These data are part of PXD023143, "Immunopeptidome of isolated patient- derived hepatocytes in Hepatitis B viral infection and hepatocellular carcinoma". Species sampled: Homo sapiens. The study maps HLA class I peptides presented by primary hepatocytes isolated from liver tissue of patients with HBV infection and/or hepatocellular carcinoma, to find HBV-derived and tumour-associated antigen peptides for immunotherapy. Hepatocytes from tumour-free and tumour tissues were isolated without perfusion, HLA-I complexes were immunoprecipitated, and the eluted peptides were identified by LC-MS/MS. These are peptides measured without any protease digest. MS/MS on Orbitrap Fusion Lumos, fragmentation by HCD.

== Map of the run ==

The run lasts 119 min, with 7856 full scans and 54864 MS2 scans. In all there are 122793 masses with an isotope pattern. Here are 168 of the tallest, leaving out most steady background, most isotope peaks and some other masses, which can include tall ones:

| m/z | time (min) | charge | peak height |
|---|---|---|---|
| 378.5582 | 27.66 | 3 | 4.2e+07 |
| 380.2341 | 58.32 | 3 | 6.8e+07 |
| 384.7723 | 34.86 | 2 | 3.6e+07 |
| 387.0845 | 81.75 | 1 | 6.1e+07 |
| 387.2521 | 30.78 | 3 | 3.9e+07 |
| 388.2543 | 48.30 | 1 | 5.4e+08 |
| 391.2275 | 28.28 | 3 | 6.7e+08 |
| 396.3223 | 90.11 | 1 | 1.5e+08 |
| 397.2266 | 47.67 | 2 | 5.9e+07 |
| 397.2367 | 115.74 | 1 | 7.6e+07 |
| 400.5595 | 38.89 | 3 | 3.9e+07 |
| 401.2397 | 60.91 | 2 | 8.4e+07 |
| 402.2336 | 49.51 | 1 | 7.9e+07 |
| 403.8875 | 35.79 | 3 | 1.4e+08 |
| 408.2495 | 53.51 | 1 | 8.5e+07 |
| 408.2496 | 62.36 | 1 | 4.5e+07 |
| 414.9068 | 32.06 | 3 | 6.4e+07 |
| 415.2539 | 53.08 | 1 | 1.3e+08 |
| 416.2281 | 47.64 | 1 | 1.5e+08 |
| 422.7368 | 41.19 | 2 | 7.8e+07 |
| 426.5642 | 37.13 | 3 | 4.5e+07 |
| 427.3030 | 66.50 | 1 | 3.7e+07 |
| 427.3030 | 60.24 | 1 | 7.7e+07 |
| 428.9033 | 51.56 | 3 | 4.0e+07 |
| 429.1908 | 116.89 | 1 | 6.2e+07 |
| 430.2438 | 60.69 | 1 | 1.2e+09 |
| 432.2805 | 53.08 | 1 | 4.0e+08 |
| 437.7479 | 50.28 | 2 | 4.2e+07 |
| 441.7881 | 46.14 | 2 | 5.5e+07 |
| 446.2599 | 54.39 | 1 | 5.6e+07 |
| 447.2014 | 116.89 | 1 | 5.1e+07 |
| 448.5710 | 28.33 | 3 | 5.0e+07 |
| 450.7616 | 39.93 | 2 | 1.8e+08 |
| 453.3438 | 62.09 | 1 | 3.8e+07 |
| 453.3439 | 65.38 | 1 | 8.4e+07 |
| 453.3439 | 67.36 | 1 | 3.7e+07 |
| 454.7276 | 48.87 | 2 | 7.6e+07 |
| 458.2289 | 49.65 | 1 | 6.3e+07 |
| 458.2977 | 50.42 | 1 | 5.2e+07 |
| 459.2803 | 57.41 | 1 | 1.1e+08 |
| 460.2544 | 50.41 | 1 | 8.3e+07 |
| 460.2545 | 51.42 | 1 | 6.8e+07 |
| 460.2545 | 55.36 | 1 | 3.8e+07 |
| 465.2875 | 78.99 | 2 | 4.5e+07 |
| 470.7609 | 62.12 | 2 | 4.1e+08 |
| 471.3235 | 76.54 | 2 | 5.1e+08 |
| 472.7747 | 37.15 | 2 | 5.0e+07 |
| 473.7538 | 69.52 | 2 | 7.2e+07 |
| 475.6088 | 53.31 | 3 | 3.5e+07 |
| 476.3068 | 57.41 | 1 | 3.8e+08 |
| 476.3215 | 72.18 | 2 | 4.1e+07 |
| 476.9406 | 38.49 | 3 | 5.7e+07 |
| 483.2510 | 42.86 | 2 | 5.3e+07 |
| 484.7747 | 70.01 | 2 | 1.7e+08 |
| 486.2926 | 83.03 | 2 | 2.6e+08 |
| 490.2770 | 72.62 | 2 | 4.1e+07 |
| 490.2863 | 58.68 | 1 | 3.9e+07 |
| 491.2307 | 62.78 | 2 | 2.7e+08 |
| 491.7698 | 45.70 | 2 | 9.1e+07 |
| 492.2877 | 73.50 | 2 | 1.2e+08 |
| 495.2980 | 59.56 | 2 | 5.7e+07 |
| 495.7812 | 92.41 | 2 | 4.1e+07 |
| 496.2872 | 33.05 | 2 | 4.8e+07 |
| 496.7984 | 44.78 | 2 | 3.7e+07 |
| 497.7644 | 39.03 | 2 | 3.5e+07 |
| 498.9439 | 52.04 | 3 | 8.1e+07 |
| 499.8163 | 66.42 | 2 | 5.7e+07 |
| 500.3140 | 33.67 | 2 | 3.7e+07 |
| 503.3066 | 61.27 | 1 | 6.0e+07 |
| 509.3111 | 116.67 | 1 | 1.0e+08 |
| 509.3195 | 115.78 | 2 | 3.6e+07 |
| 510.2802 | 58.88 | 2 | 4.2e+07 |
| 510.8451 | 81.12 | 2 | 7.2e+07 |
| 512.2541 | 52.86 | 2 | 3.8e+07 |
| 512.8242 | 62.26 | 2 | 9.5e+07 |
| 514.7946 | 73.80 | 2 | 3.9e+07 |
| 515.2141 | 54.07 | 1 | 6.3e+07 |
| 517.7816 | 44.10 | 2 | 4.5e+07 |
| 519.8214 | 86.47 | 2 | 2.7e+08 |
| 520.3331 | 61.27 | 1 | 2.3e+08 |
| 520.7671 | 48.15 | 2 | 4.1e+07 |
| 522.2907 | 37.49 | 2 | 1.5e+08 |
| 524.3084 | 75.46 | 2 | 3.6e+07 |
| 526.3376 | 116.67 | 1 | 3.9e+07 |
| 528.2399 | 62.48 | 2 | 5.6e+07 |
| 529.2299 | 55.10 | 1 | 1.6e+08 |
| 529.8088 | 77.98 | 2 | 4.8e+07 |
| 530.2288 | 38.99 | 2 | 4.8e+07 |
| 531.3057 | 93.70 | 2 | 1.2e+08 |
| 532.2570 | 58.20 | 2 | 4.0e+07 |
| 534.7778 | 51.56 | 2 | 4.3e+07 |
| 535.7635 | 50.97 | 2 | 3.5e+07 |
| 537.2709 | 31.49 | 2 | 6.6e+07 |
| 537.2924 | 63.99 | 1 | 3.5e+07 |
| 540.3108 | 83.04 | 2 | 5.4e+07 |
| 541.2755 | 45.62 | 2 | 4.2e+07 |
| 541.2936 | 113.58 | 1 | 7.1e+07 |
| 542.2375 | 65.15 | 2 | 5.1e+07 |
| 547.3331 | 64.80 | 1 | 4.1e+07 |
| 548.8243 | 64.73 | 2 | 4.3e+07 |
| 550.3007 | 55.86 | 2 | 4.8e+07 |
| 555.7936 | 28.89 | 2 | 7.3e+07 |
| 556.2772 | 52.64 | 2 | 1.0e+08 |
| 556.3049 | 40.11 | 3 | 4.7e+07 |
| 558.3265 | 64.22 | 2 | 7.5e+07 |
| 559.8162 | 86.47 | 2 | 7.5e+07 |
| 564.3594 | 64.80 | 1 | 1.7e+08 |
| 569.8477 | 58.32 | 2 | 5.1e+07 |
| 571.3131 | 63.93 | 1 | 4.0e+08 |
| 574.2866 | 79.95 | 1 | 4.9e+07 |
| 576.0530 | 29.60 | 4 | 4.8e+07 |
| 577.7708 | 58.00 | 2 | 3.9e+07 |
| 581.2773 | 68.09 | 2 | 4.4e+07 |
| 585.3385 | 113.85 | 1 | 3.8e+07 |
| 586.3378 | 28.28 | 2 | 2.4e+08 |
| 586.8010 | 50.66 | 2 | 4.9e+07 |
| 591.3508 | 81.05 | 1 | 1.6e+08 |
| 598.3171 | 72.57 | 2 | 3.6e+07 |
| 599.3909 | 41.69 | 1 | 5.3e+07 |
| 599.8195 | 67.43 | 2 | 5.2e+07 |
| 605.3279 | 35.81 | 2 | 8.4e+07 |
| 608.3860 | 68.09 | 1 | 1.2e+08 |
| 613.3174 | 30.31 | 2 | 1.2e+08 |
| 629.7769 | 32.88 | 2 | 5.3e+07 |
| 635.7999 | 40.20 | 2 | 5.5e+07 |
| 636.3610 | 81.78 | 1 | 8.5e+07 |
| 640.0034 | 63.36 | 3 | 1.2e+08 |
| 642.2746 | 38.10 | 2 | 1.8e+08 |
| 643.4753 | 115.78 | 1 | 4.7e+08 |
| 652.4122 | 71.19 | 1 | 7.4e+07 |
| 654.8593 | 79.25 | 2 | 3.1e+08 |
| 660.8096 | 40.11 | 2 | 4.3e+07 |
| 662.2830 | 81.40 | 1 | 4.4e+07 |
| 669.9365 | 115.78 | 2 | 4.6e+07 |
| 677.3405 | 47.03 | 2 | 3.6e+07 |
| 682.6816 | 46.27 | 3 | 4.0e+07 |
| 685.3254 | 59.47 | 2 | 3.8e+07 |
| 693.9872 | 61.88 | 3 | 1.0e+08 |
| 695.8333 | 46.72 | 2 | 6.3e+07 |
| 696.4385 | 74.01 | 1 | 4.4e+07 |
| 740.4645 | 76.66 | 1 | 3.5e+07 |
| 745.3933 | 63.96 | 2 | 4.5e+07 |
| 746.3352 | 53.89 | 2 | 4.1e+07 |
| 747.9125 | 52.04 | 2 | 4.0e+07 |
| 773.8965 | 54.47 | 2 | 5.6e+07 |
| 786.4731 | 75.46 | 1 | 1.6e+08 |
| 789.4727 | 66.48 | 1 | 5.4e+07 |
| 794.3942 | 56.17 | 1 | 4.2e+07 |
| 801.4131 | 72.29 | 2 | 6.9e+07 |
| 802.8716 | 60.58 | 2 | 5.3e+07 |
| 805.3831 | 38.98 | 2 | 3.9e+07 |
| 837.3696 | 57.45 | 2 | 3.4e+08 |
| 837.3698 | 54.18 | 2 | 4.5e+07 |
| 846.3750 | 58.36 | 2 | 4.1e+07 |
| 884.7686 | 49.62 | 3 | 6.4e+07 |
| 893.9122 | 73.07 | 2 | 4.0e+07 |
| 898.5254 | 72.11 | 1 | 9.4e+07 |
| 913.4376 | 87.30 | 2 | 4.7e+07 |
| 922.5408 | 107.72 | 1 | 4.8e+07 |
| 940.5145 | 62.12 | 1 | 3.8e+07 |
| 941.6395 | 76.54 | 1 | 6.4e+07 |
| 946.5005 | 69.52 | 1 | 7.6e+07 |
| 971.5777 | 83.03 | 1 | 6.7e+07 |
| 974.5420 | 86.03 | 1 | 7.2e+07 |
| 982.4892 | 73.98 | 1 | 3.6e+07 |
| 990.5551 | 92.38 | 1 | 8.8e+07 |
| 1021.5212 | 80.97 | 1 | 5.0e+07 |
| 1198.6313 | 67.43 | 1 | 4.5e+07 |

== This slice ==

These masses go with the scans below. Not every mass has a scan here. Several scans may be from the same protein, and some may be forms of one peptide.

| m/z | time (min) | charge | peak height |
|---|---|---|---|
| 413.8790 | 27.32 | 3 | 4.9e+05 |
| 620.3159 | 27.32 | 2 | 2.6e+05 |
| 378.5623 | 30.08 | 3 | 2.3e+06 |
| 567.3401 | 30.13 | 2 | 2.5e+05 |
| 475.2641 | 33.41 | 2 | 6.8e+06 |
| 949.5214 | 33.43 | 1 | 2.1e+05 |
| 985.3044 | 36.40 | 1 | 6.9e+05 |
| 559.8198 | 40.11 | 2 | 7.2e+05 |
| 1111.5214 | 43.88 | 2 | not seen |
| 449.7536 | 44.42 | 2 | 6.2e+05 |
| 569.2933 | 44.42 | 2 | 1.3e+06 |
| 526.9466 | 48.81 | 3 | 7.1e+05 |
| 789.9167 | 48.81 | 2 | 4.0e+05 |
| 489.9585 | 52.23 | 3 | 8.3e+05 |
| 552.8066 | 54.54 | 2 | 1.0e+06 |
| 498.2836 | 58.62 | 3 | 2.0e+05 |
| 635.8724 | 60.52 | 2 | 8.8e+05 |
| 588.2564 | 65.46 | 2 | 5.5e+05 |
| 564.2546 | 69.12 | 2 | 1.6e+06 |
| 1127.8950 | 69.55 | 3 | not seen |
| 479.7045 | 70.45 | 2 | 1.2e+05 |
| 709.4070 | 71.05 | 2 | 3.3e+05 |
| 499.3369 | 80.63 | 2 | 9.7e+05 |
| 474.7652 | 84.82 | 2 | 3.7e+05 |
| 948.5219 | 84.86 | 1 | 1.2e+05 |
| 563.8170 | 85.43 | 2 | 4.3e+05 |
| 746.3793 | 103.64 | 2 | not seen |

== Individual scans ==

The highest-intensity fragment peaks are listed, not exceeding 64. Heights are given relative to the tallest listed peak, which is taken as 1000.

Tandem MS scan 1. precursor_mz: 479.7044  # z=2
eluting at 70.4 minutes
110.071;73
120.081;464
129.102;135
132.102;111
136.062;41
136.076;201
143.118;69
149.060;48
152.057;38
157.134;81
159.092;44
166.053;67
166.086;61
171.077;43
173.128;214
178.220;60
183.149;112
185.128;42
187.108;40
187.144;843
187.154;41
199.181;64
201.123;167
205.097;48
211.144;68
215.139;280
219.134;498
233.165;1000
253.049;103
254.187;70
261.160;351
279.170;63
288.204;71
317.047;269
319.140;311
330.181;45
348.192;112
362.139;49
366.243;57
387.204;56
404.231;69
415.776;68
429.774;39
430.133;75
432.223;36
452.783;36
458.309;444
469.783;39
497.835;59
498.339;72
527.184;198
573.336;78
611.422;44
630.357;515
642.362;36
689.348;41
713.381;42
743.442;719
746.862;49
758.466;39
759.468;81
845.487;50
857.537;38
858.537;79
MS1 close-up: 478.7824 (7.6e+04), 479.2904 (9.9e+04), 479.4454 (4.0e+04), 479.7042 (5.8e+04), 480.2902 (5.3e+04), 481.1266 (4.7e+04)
Matched peaks: -
Peptide: no reliable match

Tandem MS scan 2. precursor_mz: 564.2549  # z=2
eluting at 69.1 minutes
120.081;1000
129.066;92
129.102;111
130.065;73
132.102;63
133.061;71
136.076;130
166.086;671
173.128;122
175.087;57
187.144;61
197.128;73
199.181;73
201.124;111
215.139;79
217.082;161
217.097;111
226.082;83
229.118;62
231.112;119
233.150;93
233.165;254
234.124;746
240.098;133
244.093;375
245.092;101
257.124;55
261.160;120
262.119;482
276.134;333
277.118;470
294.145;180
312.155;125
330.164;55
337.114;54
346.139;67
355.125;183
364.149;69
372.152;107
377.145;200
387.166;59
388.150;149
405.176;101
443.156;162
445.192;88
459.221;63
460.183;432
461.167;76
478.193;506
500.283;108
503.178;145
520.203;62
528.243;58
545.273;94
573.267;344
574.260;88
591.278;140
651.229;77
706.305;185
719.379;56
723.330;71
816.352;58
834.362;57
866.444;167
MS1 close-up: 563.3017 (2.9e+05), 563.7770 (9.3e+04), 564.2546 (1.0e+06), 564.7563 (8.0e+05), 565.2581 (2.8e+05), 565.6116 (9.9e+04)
Matched peaks:
m/z 166.086: y1
m/z 294.145: y2
m/z 262.119: b2
m/z 377.145: b3
m/z 478.193: b4
m/z 591.278: b5
m/z 706.305: b6
m/z 834.362: b7
m/z 276.134: y2-H2O
m/z 277.118: y2-NH3
m/z 405.176: y3-NH3
m/z 520.203: y4-NH3
m/z 245.092: b2-NH3
m/z 460.183: b4-H2O
m/z 461.167: b4-NH3
m/z 573.267: b5-H2O
m/z 816.352: b7-H2O
m/z 234.124: a2
m/z 187.144: TI-CO internal
m/z 197.128: TI-H2O internal
m/z 201.124: ID-CO internal
m/z 215.139: TI internal
m/z 217.082: DT internal
m/z 229.118: ID internal
m/z 244.093: DQ internal
m/z 257.124: QQ internal
m/z 312.155: DTI-H2O internal
m/z 330.164: DTI internal
m/z 346.139: FDT-H2O internal
m/z 364.149: FDT internal
m/z 372.152: DQQ internal
m/z 445.192: DTID internal
m/z 120.081: F immonium
Peptide: NFDTIDQQF
Estimated probability: 0.99
Alternatives: none in contention

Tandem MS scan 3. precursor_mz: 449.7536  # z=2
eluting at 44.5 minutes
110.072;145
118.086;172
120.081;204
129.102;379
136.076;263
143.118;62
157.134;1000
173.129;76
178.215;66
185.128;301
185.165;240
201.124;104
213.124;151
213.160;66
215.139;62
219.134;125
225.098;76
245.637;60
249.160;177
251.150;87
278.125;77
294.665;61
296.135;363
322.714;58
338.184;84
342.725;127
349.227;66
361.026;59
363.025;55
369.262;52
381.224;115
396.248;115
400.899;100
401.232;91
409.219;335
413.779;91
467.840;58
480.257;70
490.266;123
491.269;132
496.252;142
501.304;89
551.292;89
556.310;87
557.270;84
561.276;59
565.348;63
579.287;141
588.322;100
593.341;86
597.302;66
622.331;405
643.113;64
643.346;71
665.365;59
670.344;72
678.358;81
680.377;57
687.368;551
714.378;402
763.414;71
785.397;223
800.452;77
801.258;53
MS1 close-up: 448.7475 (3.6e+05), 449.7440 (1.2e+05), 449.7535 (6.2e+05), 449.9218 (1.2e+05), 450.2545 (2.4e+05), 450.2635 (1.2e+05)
Matched peaks:
m/z 118.086: y1
m/z 219.134: y2
m/z 556.310: y5
m/z 643.346: y6
m/z 714.378: y7
m/z 185.128: b2
m/z 480.257: b5
m/z 593.341: b6
m/z 680.377: b7
m/z 201.124: y2-H2O
m/z 763.414: b8-H2O
m/z 157.134: a2
m/z 565.348: a6
m/z 278.125: ASH-H2O internal
m/z 296.135: ASH internal
m/z 338.184: SHL internal
m/z 409.219: LASH internal
m/z 110.072: H immonium
Peptide: ALASHLSTV
Estimated probability: 0.99
Alternatives: none in contention

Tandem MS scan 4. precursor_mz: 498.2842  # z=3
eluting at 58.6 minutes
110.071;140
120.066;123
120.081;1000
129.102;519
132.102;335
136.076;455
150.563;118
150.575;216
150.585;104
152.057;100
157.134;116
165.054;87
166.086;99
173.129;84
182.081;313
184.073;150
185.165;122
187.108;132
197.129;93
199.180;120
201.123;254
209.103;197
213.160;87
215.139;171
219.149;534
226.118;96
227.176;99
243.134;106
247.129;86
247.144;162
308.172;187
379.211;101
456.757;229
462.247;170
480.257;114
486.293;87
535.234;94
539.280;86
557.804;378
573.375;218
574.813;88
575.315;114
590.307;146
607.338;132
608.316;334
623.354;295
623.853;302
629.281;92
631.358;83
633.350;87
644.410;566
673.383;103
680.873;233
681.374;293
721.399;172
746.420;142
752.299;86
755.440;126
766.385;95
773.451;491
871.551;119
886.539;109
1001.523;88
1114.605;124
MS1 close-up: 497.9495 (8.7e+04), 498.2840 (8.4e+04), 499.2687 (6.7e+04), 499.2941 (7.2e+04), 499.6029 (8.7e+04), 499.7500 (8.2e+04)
Matched peaks: -
Peptide: none found

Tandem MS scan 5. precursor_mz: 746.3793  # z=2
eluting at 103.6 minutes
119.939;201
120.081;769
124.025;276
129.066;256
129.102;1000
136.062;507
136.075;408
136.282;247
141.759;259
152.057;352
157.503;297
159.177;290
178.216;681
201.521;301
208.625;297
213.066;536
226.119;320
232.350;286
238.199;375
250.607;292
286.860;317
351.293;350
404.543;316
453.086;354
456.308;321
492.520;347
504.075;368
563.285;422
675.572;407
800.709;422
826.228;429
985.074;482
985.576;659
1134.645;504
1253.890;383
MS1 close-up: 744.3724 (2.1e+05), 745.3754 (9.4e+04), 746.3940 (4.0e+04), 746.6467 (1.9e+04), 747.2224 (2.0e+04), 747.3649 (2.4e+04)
Matched peaks: -
Peptide: unidentified

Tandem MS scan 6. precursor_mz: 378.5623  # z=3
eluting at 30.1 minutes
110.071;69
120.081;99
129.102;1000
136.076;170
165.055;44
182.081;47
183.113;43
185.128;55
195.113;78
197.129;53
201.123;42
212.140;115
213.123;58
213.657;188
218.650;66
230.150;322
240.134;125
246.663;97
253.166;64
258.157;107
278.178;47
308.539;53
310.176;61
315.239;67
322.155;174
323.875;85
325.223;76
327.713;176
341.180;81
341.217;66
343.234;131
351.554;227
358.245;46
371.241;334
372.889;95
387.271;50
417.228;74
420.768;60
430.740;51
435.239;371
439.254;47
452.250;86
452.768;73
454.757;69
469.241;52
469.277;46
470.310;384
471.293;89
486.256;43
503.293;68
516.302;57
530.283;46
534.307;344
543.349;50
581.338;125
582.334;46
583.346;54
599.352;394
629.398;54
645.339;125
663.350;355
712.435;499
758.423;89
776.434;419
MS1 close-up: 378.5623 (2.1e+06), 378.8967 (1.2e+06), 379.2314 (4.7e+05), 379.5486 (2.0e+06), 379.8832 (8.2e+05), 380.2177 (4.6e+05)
Matched peaks:
m/z 322.155: y2
m/z 435.239: y3
m/z 534.307: y4
m/z 663.350: y5
m/z 776.434: y6
m/z 452.768: y7^2
m/z 503.293: y8^2
m/z 230.150: b2
m/z 358.245: b3
m/z 258.157: y2-CH4SO
m/z 371.241: y3-CH4SO
m/z 417.228: y3-H2O
m/z 470.310: y4-CH4SO
m/z 599.352: y5-CH4SO
m/z 645.339: y5-H2O
m/z 712.435: y6-CH4SO
m/z 758.423: y6-H2O
m/z 420.768: y7-CH4SO^2
m/z 471.293: y8-CH4SO^2
m/z 212.140: b2-H2O
m/z 213.123: b2-NH3
m/z 341.217: b3-NH3
m/z 583.346: b5-NH3
m/z 372.889: prec-NH3^3
m/z 325.223: TKI-H2O internal
m/z 343.234: TKI internal
Peptide: KTKIEVIRM(+15.99)
Estimated probability: 0.98
Alternatives: none in contention

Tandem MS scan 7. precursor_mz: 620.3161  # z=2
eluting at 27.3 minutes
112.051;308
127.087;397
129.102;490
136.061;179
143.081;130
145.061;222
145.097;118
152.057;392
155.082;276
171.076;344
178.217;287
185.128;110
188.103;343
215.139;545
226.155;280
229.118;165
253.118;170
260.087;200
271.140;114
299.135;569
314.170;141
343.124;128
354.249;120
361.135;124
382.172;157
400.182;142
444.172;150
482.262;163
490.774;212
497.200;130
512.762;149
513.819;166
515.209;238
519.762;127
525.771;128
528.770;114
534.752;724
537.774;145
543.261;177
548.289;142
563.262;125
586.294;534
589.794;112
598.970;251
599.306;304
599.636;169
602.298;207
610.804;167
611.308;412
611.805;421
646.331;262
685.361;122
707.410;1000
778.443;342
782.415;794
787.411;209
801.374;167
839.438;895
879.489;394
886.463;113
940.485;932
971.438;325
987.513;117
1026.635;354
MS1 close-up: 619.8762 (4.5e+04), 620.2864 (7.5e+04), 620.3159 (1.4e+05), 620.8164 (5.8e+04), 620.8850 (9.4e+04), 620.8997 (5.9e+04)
Matched peaks:
m/z 253.118: y2
m/z 482.262: y4
m/z 707.410: y6
m/z 778.443: y7
m/z 879.489: y8
m/z 490.774: y9^2
m/z 548.289: y10^2
m/z 145.061: b2
m/z 260.087: b3
m/z 361.135: b4
m/z 886.463: b9
m/z 987.513: b10
m/z 537.774: b11^2
m/z 343.124: b4-H2O
m/z 444.172: b5-H2O
m/z 515.209: b6-H2O
m/z 528.770: b11-H2O^2
m/z 611.308: prec-H2O^2
m/z 611.805: prec-NH3^2
m/z 354.249: PKK internal
Peptide: SGDTTAPKKTSF
Estimated probability: 0.99
Alternatives: none in contention

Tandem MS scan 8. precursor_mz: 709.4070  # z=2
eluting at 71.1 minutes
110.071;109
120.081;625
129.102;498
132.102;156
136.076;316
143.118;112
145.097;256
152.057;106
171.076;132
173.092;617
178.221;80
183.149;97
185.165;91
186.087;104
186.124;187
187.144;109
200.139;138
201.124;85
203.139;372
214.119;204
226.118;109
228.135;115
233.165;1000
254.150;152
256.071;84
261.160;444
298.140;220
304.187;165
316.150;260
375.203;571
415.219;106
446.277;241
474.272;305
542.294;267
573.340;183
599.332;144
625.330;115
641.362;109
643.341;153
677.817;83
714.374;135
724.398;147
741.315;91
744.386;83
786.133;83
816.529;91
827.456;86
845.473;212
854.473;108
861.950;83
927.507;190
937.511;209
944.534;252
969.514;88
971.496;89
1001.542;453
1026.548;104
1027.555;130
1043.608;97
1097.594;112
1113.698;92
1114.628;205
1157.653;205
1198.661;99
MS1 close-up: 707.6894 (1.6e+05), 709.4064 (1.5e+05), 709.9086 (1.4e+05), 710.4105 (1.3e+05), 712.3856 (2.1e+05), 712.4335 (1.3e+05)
Matched peaks:
m/z 132.102: y1
m/z 203.139: y2
m/z 304.187: y3
m/z 845.473: y8
m/z 1043.608: y10
m/z 1157.653: y11
m/z 261.160: b2
m/z 375.203: b3
m/z 474.272: b4
m/z 573.340: b5
m/z 1001.542: b9
m/z 1114.628: b10
m/z 827.456: y8-H2O
m/z 1097.594: b10-NH3
m/z 599.332: b11-H2O^2
m/z 233.165: a2
m/z 446.277: a4
m/z 145.097: TA-CO internal
m/z 173.092: TA internal
m/z 186.124: NV-CO internal
m/z 200.139: IN-CO internal
m/z 214.119: NV internal
m/z 228.135: IN internal
m/z 120.081: F immonium
Peptide: FINVVKNEGITAL
Estimated probability: 0.99
Alternatives: none in contention

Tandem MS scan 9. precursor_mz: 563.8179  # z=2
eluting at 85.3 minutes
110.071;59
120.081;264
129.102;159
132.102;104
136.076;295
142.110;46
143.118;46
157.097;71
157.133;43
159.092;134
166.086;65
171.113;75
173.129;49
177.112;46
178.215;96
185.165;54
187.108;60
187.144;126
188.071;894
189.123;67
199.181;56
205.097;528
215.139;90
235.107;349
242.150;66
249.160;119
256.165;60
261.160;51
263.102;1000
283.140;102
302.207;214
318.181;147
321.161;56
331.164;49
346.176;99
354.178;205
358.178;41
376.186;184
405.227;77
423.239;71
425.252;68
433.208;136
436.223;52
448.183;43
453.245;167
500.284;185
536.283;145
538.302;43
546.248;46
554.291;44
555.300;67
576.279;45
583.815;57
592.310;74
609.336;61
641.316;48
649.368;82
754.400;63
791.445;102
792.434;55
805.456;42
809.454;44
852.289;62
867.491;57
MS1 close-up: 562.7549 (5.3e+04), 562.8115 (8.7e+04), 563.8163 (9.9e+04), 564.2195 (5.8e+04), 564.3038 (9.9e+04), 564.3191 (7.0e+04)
Matched peaks:
m/z 205.097: y1
m/z 318.181: y2
m/z 157.097: b2
m/z 256.165: b3
m/z 538.302: b6
m/z 609.336: b7
m/z 809.454: b9
m/z 500.284: y4-H2O
m/z 592.310: b7-NH3
m/z 791.445: b9-H2O
m/z 792.434: b9-NH3
m/z 129.102: a2
m/z 555.300: prec-NH3^2
m/z 283.140: PAN internal
m/z 354.178: PANA internal
m/z 453.245: PANAV internal
m/z 554.291: PANAVT internal
m/z 159.092: W immonium
Peptide: VGVPANAVTLW
Estimated probability: 0.99
Alternatives: none in contention

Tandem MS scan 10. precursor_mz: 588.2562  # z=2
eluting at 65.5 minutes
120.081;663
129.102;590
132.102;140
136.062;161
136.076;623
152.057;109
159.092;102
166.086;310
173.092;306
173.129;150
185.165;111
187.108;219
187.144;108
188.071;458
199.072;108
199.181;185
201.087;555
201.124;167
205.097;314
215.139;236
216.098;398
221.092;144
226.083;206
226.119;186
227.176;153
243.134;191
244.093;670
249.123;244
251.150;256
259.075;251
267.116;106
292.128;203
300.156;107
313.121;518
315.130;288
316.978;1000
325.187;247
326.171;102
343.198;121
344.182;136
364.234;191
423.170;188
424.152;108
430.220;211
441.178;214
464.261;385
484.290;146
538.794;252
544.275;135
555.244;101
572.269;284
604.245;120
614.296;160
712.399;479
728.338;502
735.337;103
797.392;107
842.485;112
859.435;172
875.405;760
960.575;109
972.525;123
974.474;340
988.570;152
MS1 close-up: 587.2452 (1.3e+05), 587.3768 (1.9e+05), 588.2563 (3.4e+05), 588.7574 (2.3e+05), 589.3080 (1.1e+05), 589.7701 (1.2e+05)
Matched peaks:
m/z 166.086: y1
m/z 313.121: y2
m/z 441.178: y3
m/z 604.245: y4
m/z 244.093: b2
m/z 315.130: b3
m/z 572.269: b6
m/z 735.337: b7
m/z 249.123: y2-CH4SO
m/z 423.170: y3-H2O
m/z 424.152: y3-NH3
m/z 226.083: b2-H2O
m/z 555.244: b6-NH3
m/z 216.098: a2
m/z 544.275: a6
m/z 120.081: F immonium
m/z 136.076: Y immonium
Peptide: NEASGLYQM(+15.99)F
Estimated probability: 0.99
Alternatives: none in contention

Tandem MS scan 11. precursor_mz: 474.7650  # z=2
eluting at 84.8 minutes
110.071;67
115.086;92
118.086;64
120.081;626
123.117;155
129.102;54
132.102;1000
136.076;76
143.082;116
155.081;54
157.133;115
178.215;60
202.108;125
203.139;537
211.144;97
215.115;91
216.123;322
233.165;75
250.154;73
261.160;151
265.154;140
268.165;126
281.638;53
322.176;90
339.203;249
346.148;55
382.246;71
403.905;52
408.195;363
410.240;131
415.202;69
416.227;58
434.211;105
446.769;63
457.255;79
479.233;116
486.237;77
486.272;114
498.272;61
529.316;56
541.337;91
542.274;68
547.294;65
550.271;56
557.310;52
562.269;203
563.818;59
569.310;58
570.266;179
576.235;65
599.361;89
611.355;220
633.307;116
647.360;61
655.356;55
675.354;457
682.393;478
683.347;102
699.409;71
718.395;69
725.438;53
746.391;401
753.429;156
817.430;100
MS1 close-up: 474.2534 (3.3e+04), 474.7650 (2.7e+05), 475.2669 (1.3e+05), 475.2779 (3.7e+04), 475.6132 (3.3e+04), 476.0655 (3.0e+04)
Matched peaks:
m/z 132.102: y1
m/z 203.139: y2
m/z 541.337: y6
m/z 261.160: b2
m/z 408.195: b3
m/z 562.269: b5
m/z 675.354: b6
m/z 746.391: b7
m/z 817.430: b8
m/z 498.272: b5-CH4SO
m/z 611.355: b6-CH4SO
m/z 682.393: b7-CH4SO
m/z 753.429: b8-CH4SO
m/z 233.165: a2
m/z 647.360: a6
m/z 718.395: a7
m/z 115.086: AA-CO internal
m/z 143.082: AA internal
m/z 155.081: PG internal
m/z 268.165: PGL internal
m/z 339.203: PGLA internal
m/z 410.240: PGLAA internal
m/z 415.202: LM(+15.99)PG internal
m/z 120.081: F immonium
Peptide: FLM(+15.99)PGLAAL
Estimated probability: 0.99
Alternatives: none in contention

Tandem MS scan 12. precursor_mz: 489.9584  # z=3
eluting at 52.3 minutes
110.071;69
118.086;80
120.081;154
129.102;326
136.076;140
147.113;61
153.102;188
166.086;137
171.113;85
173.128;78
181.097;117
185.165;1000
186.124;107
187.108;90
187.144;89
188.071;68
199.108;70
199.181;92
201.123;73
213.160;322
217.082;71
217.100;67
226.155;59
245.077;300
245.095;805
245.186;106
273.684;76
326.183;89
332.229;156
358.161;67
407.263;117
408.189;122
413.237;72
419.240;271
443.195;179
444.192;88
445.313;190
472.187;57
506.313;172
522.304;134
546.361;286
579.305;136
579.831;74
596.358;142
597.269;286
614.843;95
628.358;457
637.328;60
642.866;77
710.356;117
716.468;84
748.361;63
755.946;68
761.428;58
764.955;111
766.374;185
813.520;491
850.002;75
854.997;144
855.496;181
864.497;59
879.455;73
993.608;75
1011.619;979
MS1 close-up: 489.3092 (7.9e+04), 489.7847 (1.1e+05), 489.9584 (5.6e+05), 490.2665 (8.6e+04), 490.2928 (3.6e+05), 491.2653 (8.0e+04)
Matched peaks:
m/z 147.113: y1
m/z 332.229: y3
m/z 445.313: y4
m/z 546.361: y5
m/z 273.684: y5^2
m/z 716.468: y7
m/z 813.520: y8
m/z 407.263: y8^2
m/z 1011.619: y10
m/z 506.313: y10^2
m/z 579.831: y11^2
m/z 628.358: y12^2
m/z 419.240: y12^3
m/z 213.160: b2
m/z 129.102: y1-H2O
m/z 993.608: y10-H2O
m/z 596.358: y12-CH4SO^2
m/z 185.165: a2
m/z 171.113: GL internal
m/z 181.097: PT-H2O internal
m/z 186.124: GK internal
m/z 199.108: PT internal
m/z 217.100: PM(+15.99)-CO internal
m/z 245.095: PM(+15.99) internal
m/z 443.195: PM(+15.99)PT internal
m/z 597.269: PM(+15.99)PTPG internal
Peptide: LVPM(+15.99)PTPGLTLGKK
Estimated probability: 0.99
Alternatives: none in contention

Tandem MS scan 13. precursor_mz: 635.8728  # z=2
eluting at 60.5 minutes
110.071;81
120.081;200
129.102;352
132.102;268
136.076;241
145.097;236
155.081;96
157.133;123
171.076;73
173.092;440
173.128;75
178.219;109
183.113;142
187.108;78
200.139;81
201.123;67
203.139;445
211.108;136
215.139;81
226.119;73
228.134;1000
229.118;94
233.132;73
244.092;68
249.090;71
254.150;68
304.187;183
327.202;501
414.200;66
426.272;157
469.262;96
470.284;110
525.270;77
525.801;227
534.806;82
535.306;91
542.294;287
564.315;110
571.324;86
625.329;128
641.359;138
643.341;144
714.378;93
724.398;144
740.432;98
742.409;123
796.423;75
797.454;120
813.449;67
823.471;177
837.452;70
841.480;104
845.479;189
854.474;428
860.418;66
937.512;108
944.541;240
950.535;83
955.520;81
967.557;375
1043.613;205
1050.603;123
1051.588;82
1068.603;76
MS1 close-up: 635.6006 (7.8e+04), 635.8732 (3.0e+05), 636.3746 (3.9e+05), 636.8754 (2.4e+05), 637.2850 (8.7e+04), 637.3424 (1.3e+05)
Against scan 8, the neutral mass is about 147.07 Da lighter. The peaks in common include scan 8's y1, y2, y3, y8 and y10. Shifted by that mass: scan 8's b3 to 228.134 (b2 here), b4 to 327.202 (b3 here), b5 to 426.272 (b4 here), b9 to 854.474 (b8 here), b10 to 967.557 (b9 here).
Matched peaks:
m/z 132.102: y1
m/z 203.139: y2
m/z 304.187: y3
m/z 845.479: y8
m/z 944.541: y9
m/z 1043.613: y10
m/z 228.134: b2
m/z 327.202: b3
m/z 426.272: b4
m/z 797.454: b7
m/z 854.474: b8
m/z 967.557: b9
m/z 1068.603: b10
m/z 534.806: b10^2
m/z 211.108: b2-NH3
m/z 837.452: b8-NH3
m/z 950.535: b9-NH3
m/z 1050.603: b10-H2O
m/z 1051.588: b10-NH3
m/z 525.801: b10-H2O^2
m/z 200.139: a2
m/z 145.097: TA-CO internal
m/z 155.081: TA-H2O internal
m/z 173.092: TA internal
m/z 215.139: IT internal
m/z 244.092: NE internal
m/z 414.200: NEGI internal
m/z 535.306: b10^2+i
Peptide: INVVKNEGITAL
Estimated probability: 0.99
Alternatives: none in contention

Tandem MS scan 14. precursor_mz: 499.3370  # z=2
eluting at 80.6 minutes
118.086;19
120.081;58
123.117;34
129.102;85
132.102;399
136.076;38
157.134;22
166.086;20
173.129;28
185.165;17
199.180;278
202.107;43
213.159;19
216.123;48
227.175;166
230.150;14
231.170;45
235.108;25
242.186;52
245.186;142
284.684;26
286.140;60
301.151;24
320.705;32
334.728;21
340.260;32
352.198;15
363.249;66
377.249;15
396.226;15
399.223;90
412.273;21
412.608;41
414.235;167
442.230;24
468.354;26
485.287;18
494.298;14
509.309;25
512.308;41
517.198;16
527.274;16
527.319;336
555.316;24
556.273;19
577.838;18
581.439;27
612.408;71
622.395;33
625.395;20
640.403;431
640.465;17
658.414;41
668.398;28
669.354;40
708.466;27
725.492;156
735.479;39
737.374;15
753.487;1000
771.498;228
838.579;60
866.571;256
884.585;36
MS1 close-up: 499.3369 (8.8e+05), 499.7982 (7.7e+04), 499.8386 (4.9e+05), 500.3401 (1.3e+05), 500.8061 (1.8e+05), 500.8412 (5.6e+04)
Matched peaks:
m/z 132.102: y1
m/z 245.186: y2
m/z 658.414: y6
m/z 771.498: y7
m/z 884.585: y8
m/z 227.175: b2
m/z 340.260: b3
m/z 468.354: b4
m/z 640.403: b6
m/z 320.705: b6^2
m/z 753.487: b7
m/z 377.249: b7^2
m/z 866.571: b8
m/z 512.308: y5-H2O
m/z 622.395: b6-H2O
m/z 735.479: b7-H2O
m/z 199.180: a2
m/z 612.408: a6
m/z 725.492: a7
m/z 838.579: a8
m/z 242.186: LK internal
m/z 286.140: GDI internal
m/z 301.151: KGD internal
m/z 399.223: GDIL internal
m/z 414.235: LKGD internal
Peptide: LLLKGDILL
Estimated probability: 0.99
Alternatives: none in contention

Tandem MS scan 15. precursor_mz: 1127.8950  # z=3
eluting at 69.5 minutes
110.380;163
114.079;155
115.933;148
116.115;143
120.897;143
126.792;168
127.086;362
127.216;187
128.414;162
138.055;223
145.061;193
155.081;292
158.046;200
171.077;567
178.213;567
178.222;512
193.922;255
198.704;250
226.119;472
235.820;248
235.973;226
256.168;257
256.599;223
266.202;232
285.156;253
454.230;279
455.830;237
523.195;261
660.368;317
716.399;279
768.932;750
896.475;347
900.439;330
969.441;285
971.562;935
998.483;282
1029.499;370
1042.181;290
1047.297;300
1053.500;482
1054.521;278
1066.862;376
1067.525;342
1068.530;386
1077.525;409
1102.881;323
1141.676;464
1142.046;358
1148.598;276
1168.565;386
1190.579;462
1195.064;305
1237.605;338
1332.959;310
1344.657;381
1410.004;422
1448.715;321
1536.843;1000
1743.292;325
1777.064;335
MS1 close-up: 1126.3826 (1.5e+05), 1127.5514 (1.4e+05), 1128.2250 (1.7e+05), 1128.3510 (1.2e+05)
Matched peaks: -
Peptide: unassigned

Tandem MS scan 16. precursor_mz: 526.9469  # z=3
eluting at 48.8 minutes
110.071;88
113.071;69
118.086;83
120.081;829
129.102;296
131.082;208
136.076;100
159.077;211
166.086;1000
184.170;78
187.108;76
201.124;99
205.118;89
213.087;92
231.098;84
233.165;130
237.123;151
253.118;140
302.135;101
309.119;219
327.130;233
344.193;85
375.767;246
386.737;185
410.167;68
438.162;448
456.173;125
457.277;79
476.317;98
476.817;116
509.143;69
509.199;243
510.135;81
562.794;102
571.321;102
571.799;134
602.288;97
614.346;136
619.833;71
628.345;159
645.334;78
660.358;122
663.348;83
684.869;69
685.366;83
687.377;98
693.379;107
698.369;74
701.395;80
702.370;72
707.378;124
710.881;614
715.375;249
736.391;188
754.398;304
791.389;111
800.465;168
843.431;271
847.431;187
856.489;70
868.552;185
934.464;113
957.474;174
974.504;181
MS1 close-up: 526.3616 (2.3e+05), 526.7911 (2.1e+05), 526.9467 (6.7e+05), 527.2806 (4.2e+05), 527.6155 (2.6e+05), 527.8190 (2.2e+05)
Matched peaks:
m/z 166.086: y1
m/z 237.123: y2
m/z 736.391: y7
m/z 660.358: y12^2
m/z 710.881: y13^2
m/z 754.398: y14^2
m/z 159.077: b2
m/z 602.288: b6
m/z 715.375: b7
m/z 843.431: b8
m/z 957.474: b9
m/z 571.799: b11^2
m/z 628.345: b12^2
m/z 707.378: b14^2
m/z 847.431: y8-NH3
m/z 702.370: y13-NH3^2
m/z 562.794: b11-H2O^2
m/z 619.833: b12-NH3^2
m/z 663.348: b13-NH3^2
m/z 698.369: b14-H2O^2
m/z 131.082: a2
m/z 687.377: a7
m/z 201.124: IS internal
m/z 120.081: F immonium
Peptide: ASTDRALQNKGISAF
Estimated probability: 0.99
Alternatives: none in contention

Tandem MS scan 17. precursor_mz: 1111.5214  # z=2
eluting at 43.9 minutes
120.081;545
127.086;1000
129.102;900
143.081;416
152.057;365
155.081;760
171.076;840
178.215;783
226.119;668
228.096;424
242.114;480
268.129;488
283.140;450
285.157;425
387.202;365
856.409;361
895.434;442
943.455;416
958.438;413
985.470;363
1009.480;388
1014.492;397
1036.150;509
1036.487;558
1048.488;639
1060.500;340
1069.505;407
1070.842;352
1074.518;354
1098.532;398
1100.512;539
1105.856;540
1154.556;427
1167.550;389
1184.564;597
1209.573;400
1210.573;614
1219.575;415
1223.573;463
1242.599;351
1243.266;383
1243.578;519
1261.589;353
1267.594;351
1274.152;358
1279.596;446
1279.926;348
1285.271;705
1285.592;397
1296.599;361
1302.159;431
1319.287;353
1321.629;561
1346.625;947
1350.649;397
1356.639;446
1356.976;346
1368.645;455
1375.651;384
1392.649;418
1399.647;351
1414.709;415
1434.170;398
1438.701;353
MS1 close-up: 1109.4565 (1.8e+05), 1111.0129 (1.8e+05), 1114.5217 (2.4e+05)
Matched peaks: -
Peptide: no confident match

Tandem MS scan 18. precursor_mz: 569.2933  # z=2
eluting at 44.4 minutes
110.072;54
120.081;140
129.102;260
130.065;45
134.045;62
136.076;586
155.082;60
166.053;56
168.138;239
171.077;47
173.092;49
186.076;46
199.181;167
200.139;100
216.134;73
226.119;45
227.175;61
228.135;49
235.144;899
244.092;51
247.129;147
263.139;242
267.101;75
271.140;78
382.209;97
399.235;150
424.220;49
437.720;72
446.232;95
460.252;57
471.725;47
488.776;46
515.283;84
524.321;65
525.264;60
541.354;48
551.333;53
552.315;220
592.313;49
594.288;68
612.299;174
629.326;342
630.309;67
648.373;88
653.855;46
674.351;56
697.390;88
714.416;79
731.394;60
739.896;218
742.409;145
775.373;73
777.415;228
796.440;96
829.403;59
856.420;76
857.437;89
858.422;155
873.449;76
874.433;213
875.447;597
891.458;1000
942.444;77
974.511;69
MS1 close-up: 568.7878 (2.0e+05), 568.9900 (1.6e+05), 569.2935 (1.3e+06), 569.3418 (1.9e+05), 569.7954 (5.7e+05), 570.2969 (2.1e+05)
Matched peaks:
m/z 134.045: y1
m/z 247.129: y2
m/z 875.447: y8
m/z 974.511: y9
m/z 263.139: b2
m/z 648.373: b6
m/z 777.415: b7
m/z 891.458: b8
m/z 446.232: b8^2
m/z 857.437: y8-H2O
m/z 858.422: y8-NH3
m/z 460.252: b4-H2O
m/z 873.449: b8-H2O
m/z 874.433: b8-NH3
m/z 437.720: b8-NH3^2
m/z 235.144: a2
m/z 200.139: NI-CO internal
m/z 216.134: SK internal
m/z 228.135: NI internal
m/z 244.092: EN internal
m/z 136.076: Y immonium
Peptide: YVSKGLENID
Estimated probability: 0.99
Alternatives: none in contention

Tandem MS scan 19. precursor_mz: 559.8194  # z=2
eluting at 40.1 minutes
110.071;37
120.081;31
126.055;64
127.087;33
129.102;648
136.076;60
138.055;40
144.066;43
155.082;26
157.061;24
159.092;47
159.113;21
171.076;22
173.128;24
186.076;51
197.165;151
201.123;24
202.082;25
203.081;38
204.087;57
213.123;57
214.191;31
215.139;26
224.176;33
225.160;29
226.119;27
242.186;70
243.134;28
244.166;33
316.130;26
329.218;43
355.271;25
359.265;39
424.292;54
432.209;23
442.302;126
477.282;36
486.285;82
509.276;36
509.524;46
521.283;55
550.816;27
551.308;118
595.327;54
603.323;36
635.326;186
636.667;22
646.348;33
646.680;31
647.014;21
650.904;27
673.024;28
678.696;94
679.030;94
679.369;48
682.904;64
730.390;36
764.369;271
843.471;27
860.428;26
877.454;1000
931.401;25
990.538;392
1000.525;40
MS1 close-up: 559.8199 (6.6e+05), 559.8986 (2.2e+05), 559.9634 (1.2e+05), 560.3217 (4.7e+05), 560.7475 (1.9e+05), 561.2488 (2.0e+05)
Matched peaks:
m/z 521.283: y4
m/z 635.326: y5
m/z 764.369: y6
m/z 877.454: y7
m/z 990.538: y8
m/z 242.186: b2
m/z 355.271: b3
m/z 477.282: b8^2
m/z 860.428: y7-NH3
m/z 224.176: b2-H2O
m/z 225.160: b2-NH3
m/z 214.191: a2
m/z 550.816: prec-H2O^2
m/z 551.308: prec-NH3^2
m/z 215.139: LE-CO internal
m/z 243.134: LE internal
m/z 120.081: F immonium
Peptide: KILENAQRF
Estimated probability: 0.99
Alternatives: none in contention

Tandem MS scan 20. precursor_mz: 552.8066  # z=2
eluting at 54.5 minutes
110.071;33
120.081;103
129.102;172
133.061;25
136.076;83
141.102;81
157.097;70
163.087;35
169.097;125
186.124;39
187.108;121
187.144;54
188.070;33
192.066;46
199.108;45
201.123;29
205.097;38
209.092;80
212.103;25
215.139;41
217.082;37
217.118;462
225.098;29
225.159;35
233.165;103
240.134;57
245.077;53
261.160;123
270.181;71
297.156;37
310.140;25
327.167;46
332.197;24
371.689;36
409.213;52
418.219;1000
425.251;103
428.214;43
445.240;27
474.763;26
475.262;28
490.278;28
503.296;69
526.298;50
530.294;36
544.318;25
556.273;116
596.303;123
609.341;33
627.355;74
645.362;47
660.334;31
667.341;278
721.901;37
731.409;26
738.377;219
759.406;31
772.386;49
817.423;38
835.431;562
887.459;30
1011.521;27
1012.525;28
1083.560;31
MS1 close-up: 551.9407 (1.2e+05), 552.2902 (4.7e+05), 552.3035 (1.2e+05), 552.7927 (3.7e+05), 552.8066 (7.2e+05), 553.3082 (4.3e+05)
Matched peaks:
m/z 596.303: y5
m/z 667.341: y6
m/z 738.377: y7
m/z 835.431: y8
m/z 418.219: y8^2
m/z 474.763: y9^2
m/z 157.097: b2
m/z 270.181: b3
m/z 817.423: y8-H2O
m/z 409.213: y8-H2O^2
m/z 129.102: a2
m/z 141.102: PA-CO internal
m/z 169.097: PA internal
m/z 240.134: PAA internal
m/z 120.081: F immonium
m/z 475.262: y9^2+i
Peptide: VGIPAATNSFK
Estimated probability: 0.95
Alternatives: none in contention
Likely co-fragmented peptide: FLAPSSGVQPT/2 at m/z 552.29, with y2 217.118, b2 261.160, b3 332.197, b7 660.334, b8 759.406, y8 772.386, b9 887.459

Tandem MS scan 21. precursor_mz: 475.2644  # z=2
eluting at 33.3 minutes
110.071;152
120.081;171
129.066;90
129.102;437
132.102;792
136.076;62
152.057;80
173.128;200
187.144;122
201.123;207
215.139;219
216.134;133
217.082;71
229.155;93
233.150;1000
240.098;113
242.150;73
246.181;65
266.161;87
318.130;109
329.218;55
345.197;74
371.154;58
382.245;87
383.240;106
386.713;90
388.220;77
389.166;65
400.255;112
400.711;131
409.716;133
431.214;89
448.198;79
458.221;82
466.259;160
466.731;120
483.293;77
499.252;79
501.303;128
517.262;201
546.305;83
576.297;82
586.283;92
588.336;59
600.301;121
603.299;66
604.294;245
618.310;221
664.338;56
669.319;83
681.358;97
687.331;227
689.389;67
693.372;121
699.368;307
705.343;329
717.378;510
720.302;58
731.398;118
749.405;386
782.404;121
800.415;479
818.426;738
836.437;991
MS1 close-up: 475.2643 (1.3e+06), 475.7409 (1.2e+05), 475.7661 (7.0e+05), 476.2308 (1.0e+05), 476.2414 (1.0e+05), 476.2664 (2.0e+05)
Matched peaks:
m/z 132.102: y1
m/z 233.150: y2
m/z 749.405: y7
m/z 836.437: y8
m/z 201.123: b2
m/z 329.218: b3
m/z 400.255: b4
m/z 501.303: b5
m/z 588.336: b6
m/z 717.378: b7
m/z 818.426: b8
m/z 409.716: b8^2
m/z 215.139: y2-H2O
m/z 431.214: y4-H2O
m/z 603.299: y6-H2O
m/z 731.398: y7-H2O
m/z 382.245: b4-H2O
m/z 483.293: b5-H2O
m/z 242.150: b5-H2O^2
m/z 699.368: b7-H2O
m/z 800.415: b8-H2O
m/z 400.711: b8-H2O^2
m/z 173.128: a2
m/z 466.259: prec-H2O^2
m/z 216.134: SK internal
m/z 217.082: SE internal
m/z 318.130: TSE internal
m/z 388.220: SKAT internal
m/z 389.166: ATSE internal
Peptide: ISKATSETL
Estimated probability: 0.99
Alternatives: none in contention

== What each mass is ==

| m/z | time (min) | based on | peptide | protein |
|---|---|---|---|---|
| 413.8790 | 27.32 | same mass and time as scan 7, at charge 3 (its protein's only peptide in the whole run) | SGDTTAPKKTSF | NDUFV1 (rests on one peptide) |
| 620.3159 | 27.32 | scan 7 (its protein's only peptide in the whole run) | SGDTTAPKKTSF | NDUFV1 (rests on one peptide) |
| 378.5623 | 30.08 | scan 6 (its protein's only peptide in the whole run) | KTKIEVIRM(+15.99) | PKN2 (rests on one peptide) |
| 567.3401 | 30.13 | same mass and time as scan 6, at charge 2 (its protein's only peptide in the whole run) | KTKIEVIRM(+15.99) | PKN2 (rests on one peptide) |
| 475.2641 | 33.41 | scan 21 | ISKATSETL | TNS1 |
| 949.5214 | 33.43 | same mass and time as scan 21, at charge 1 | ISKATSETL | TNS1 |
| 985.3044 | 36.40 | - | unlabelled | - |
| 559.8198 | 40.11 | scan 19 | KILENAQRF | STAT1 |
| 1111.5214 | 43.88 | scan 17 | unlabelled | - |
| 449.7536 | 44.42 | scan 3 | ALASHLSTV | KLC4 |
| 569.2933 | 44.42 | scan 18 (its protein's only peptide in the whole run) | YVSKGLENID | NDUFA1 (rests on one peptide) |
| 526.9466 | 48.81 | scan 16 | ASTDRALQNKGISAF | ACADS |
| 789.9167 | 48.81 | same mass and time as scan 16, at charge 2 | ASTDRALQNKGISAF | ACADS |
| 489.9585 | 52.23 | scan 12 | LVPM(+15.99)PTPGLTLGKK | ACADS |
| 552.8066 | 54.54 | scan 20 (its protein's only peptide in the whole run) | VGIPAATNSFK | GNG14 (rests on one peptide) |
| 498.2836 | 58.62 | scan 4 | unlabelled | - |
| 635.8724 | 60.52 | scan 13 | INVVKNEGITAL | SLC25A15 |
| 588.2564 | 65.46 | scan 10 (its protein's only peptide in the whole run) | NEASGLYQM(+15.99)F | FOXRED2 (rests on one peptide) |
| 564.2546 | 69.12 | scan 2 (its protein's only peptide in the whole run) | NFDTIDQQF | AHCTF1 (rests on one peptide) |
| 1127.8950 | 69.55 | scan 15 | unlabelled | - |
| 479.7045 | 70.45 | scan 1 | unlabelled | - |
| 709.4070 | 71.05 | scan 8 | FINVVKNEGITAL | SLC25A15 |
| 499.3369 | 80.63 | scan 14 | LLLKGDILL | TNS1 |
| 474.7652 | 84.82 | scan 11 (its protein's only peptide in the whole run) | FLM(+15.99)PGLAAL | SLC22A23 (rests on one peptide) |
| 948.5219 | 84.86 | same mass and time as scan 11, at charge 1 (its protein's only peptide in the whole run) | FLM(+15.99)PGLAAL | SLC22A23 (rests on one peptide) |
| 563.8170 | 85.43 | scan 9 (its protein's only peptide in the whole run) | VGVPANAVTLW | F2RL2 (rests on one peptide) |
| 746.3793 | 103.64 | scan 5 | unlabelled | - |

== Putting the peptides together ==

- Scans 8 and 13: 2 peptides of Mitochondrial ornithine transporter 1 (SLC25A15, Q9Y619). These scans cover residues 253-265 of its 301 residues.
- Scans 12 and 16: 2 peptides of Short-chain specific acyl-CoA dehydrogenase, mitochondrial (ACADS, P16219). These scans cover residues 199-227 of its 412 residues.
- Scans 14 and 21: 2 peptides of Tensin-1 (TNS1, Q9HBL0). These scans cover residues 365-373 and 1722-1730 of its 1839 residues.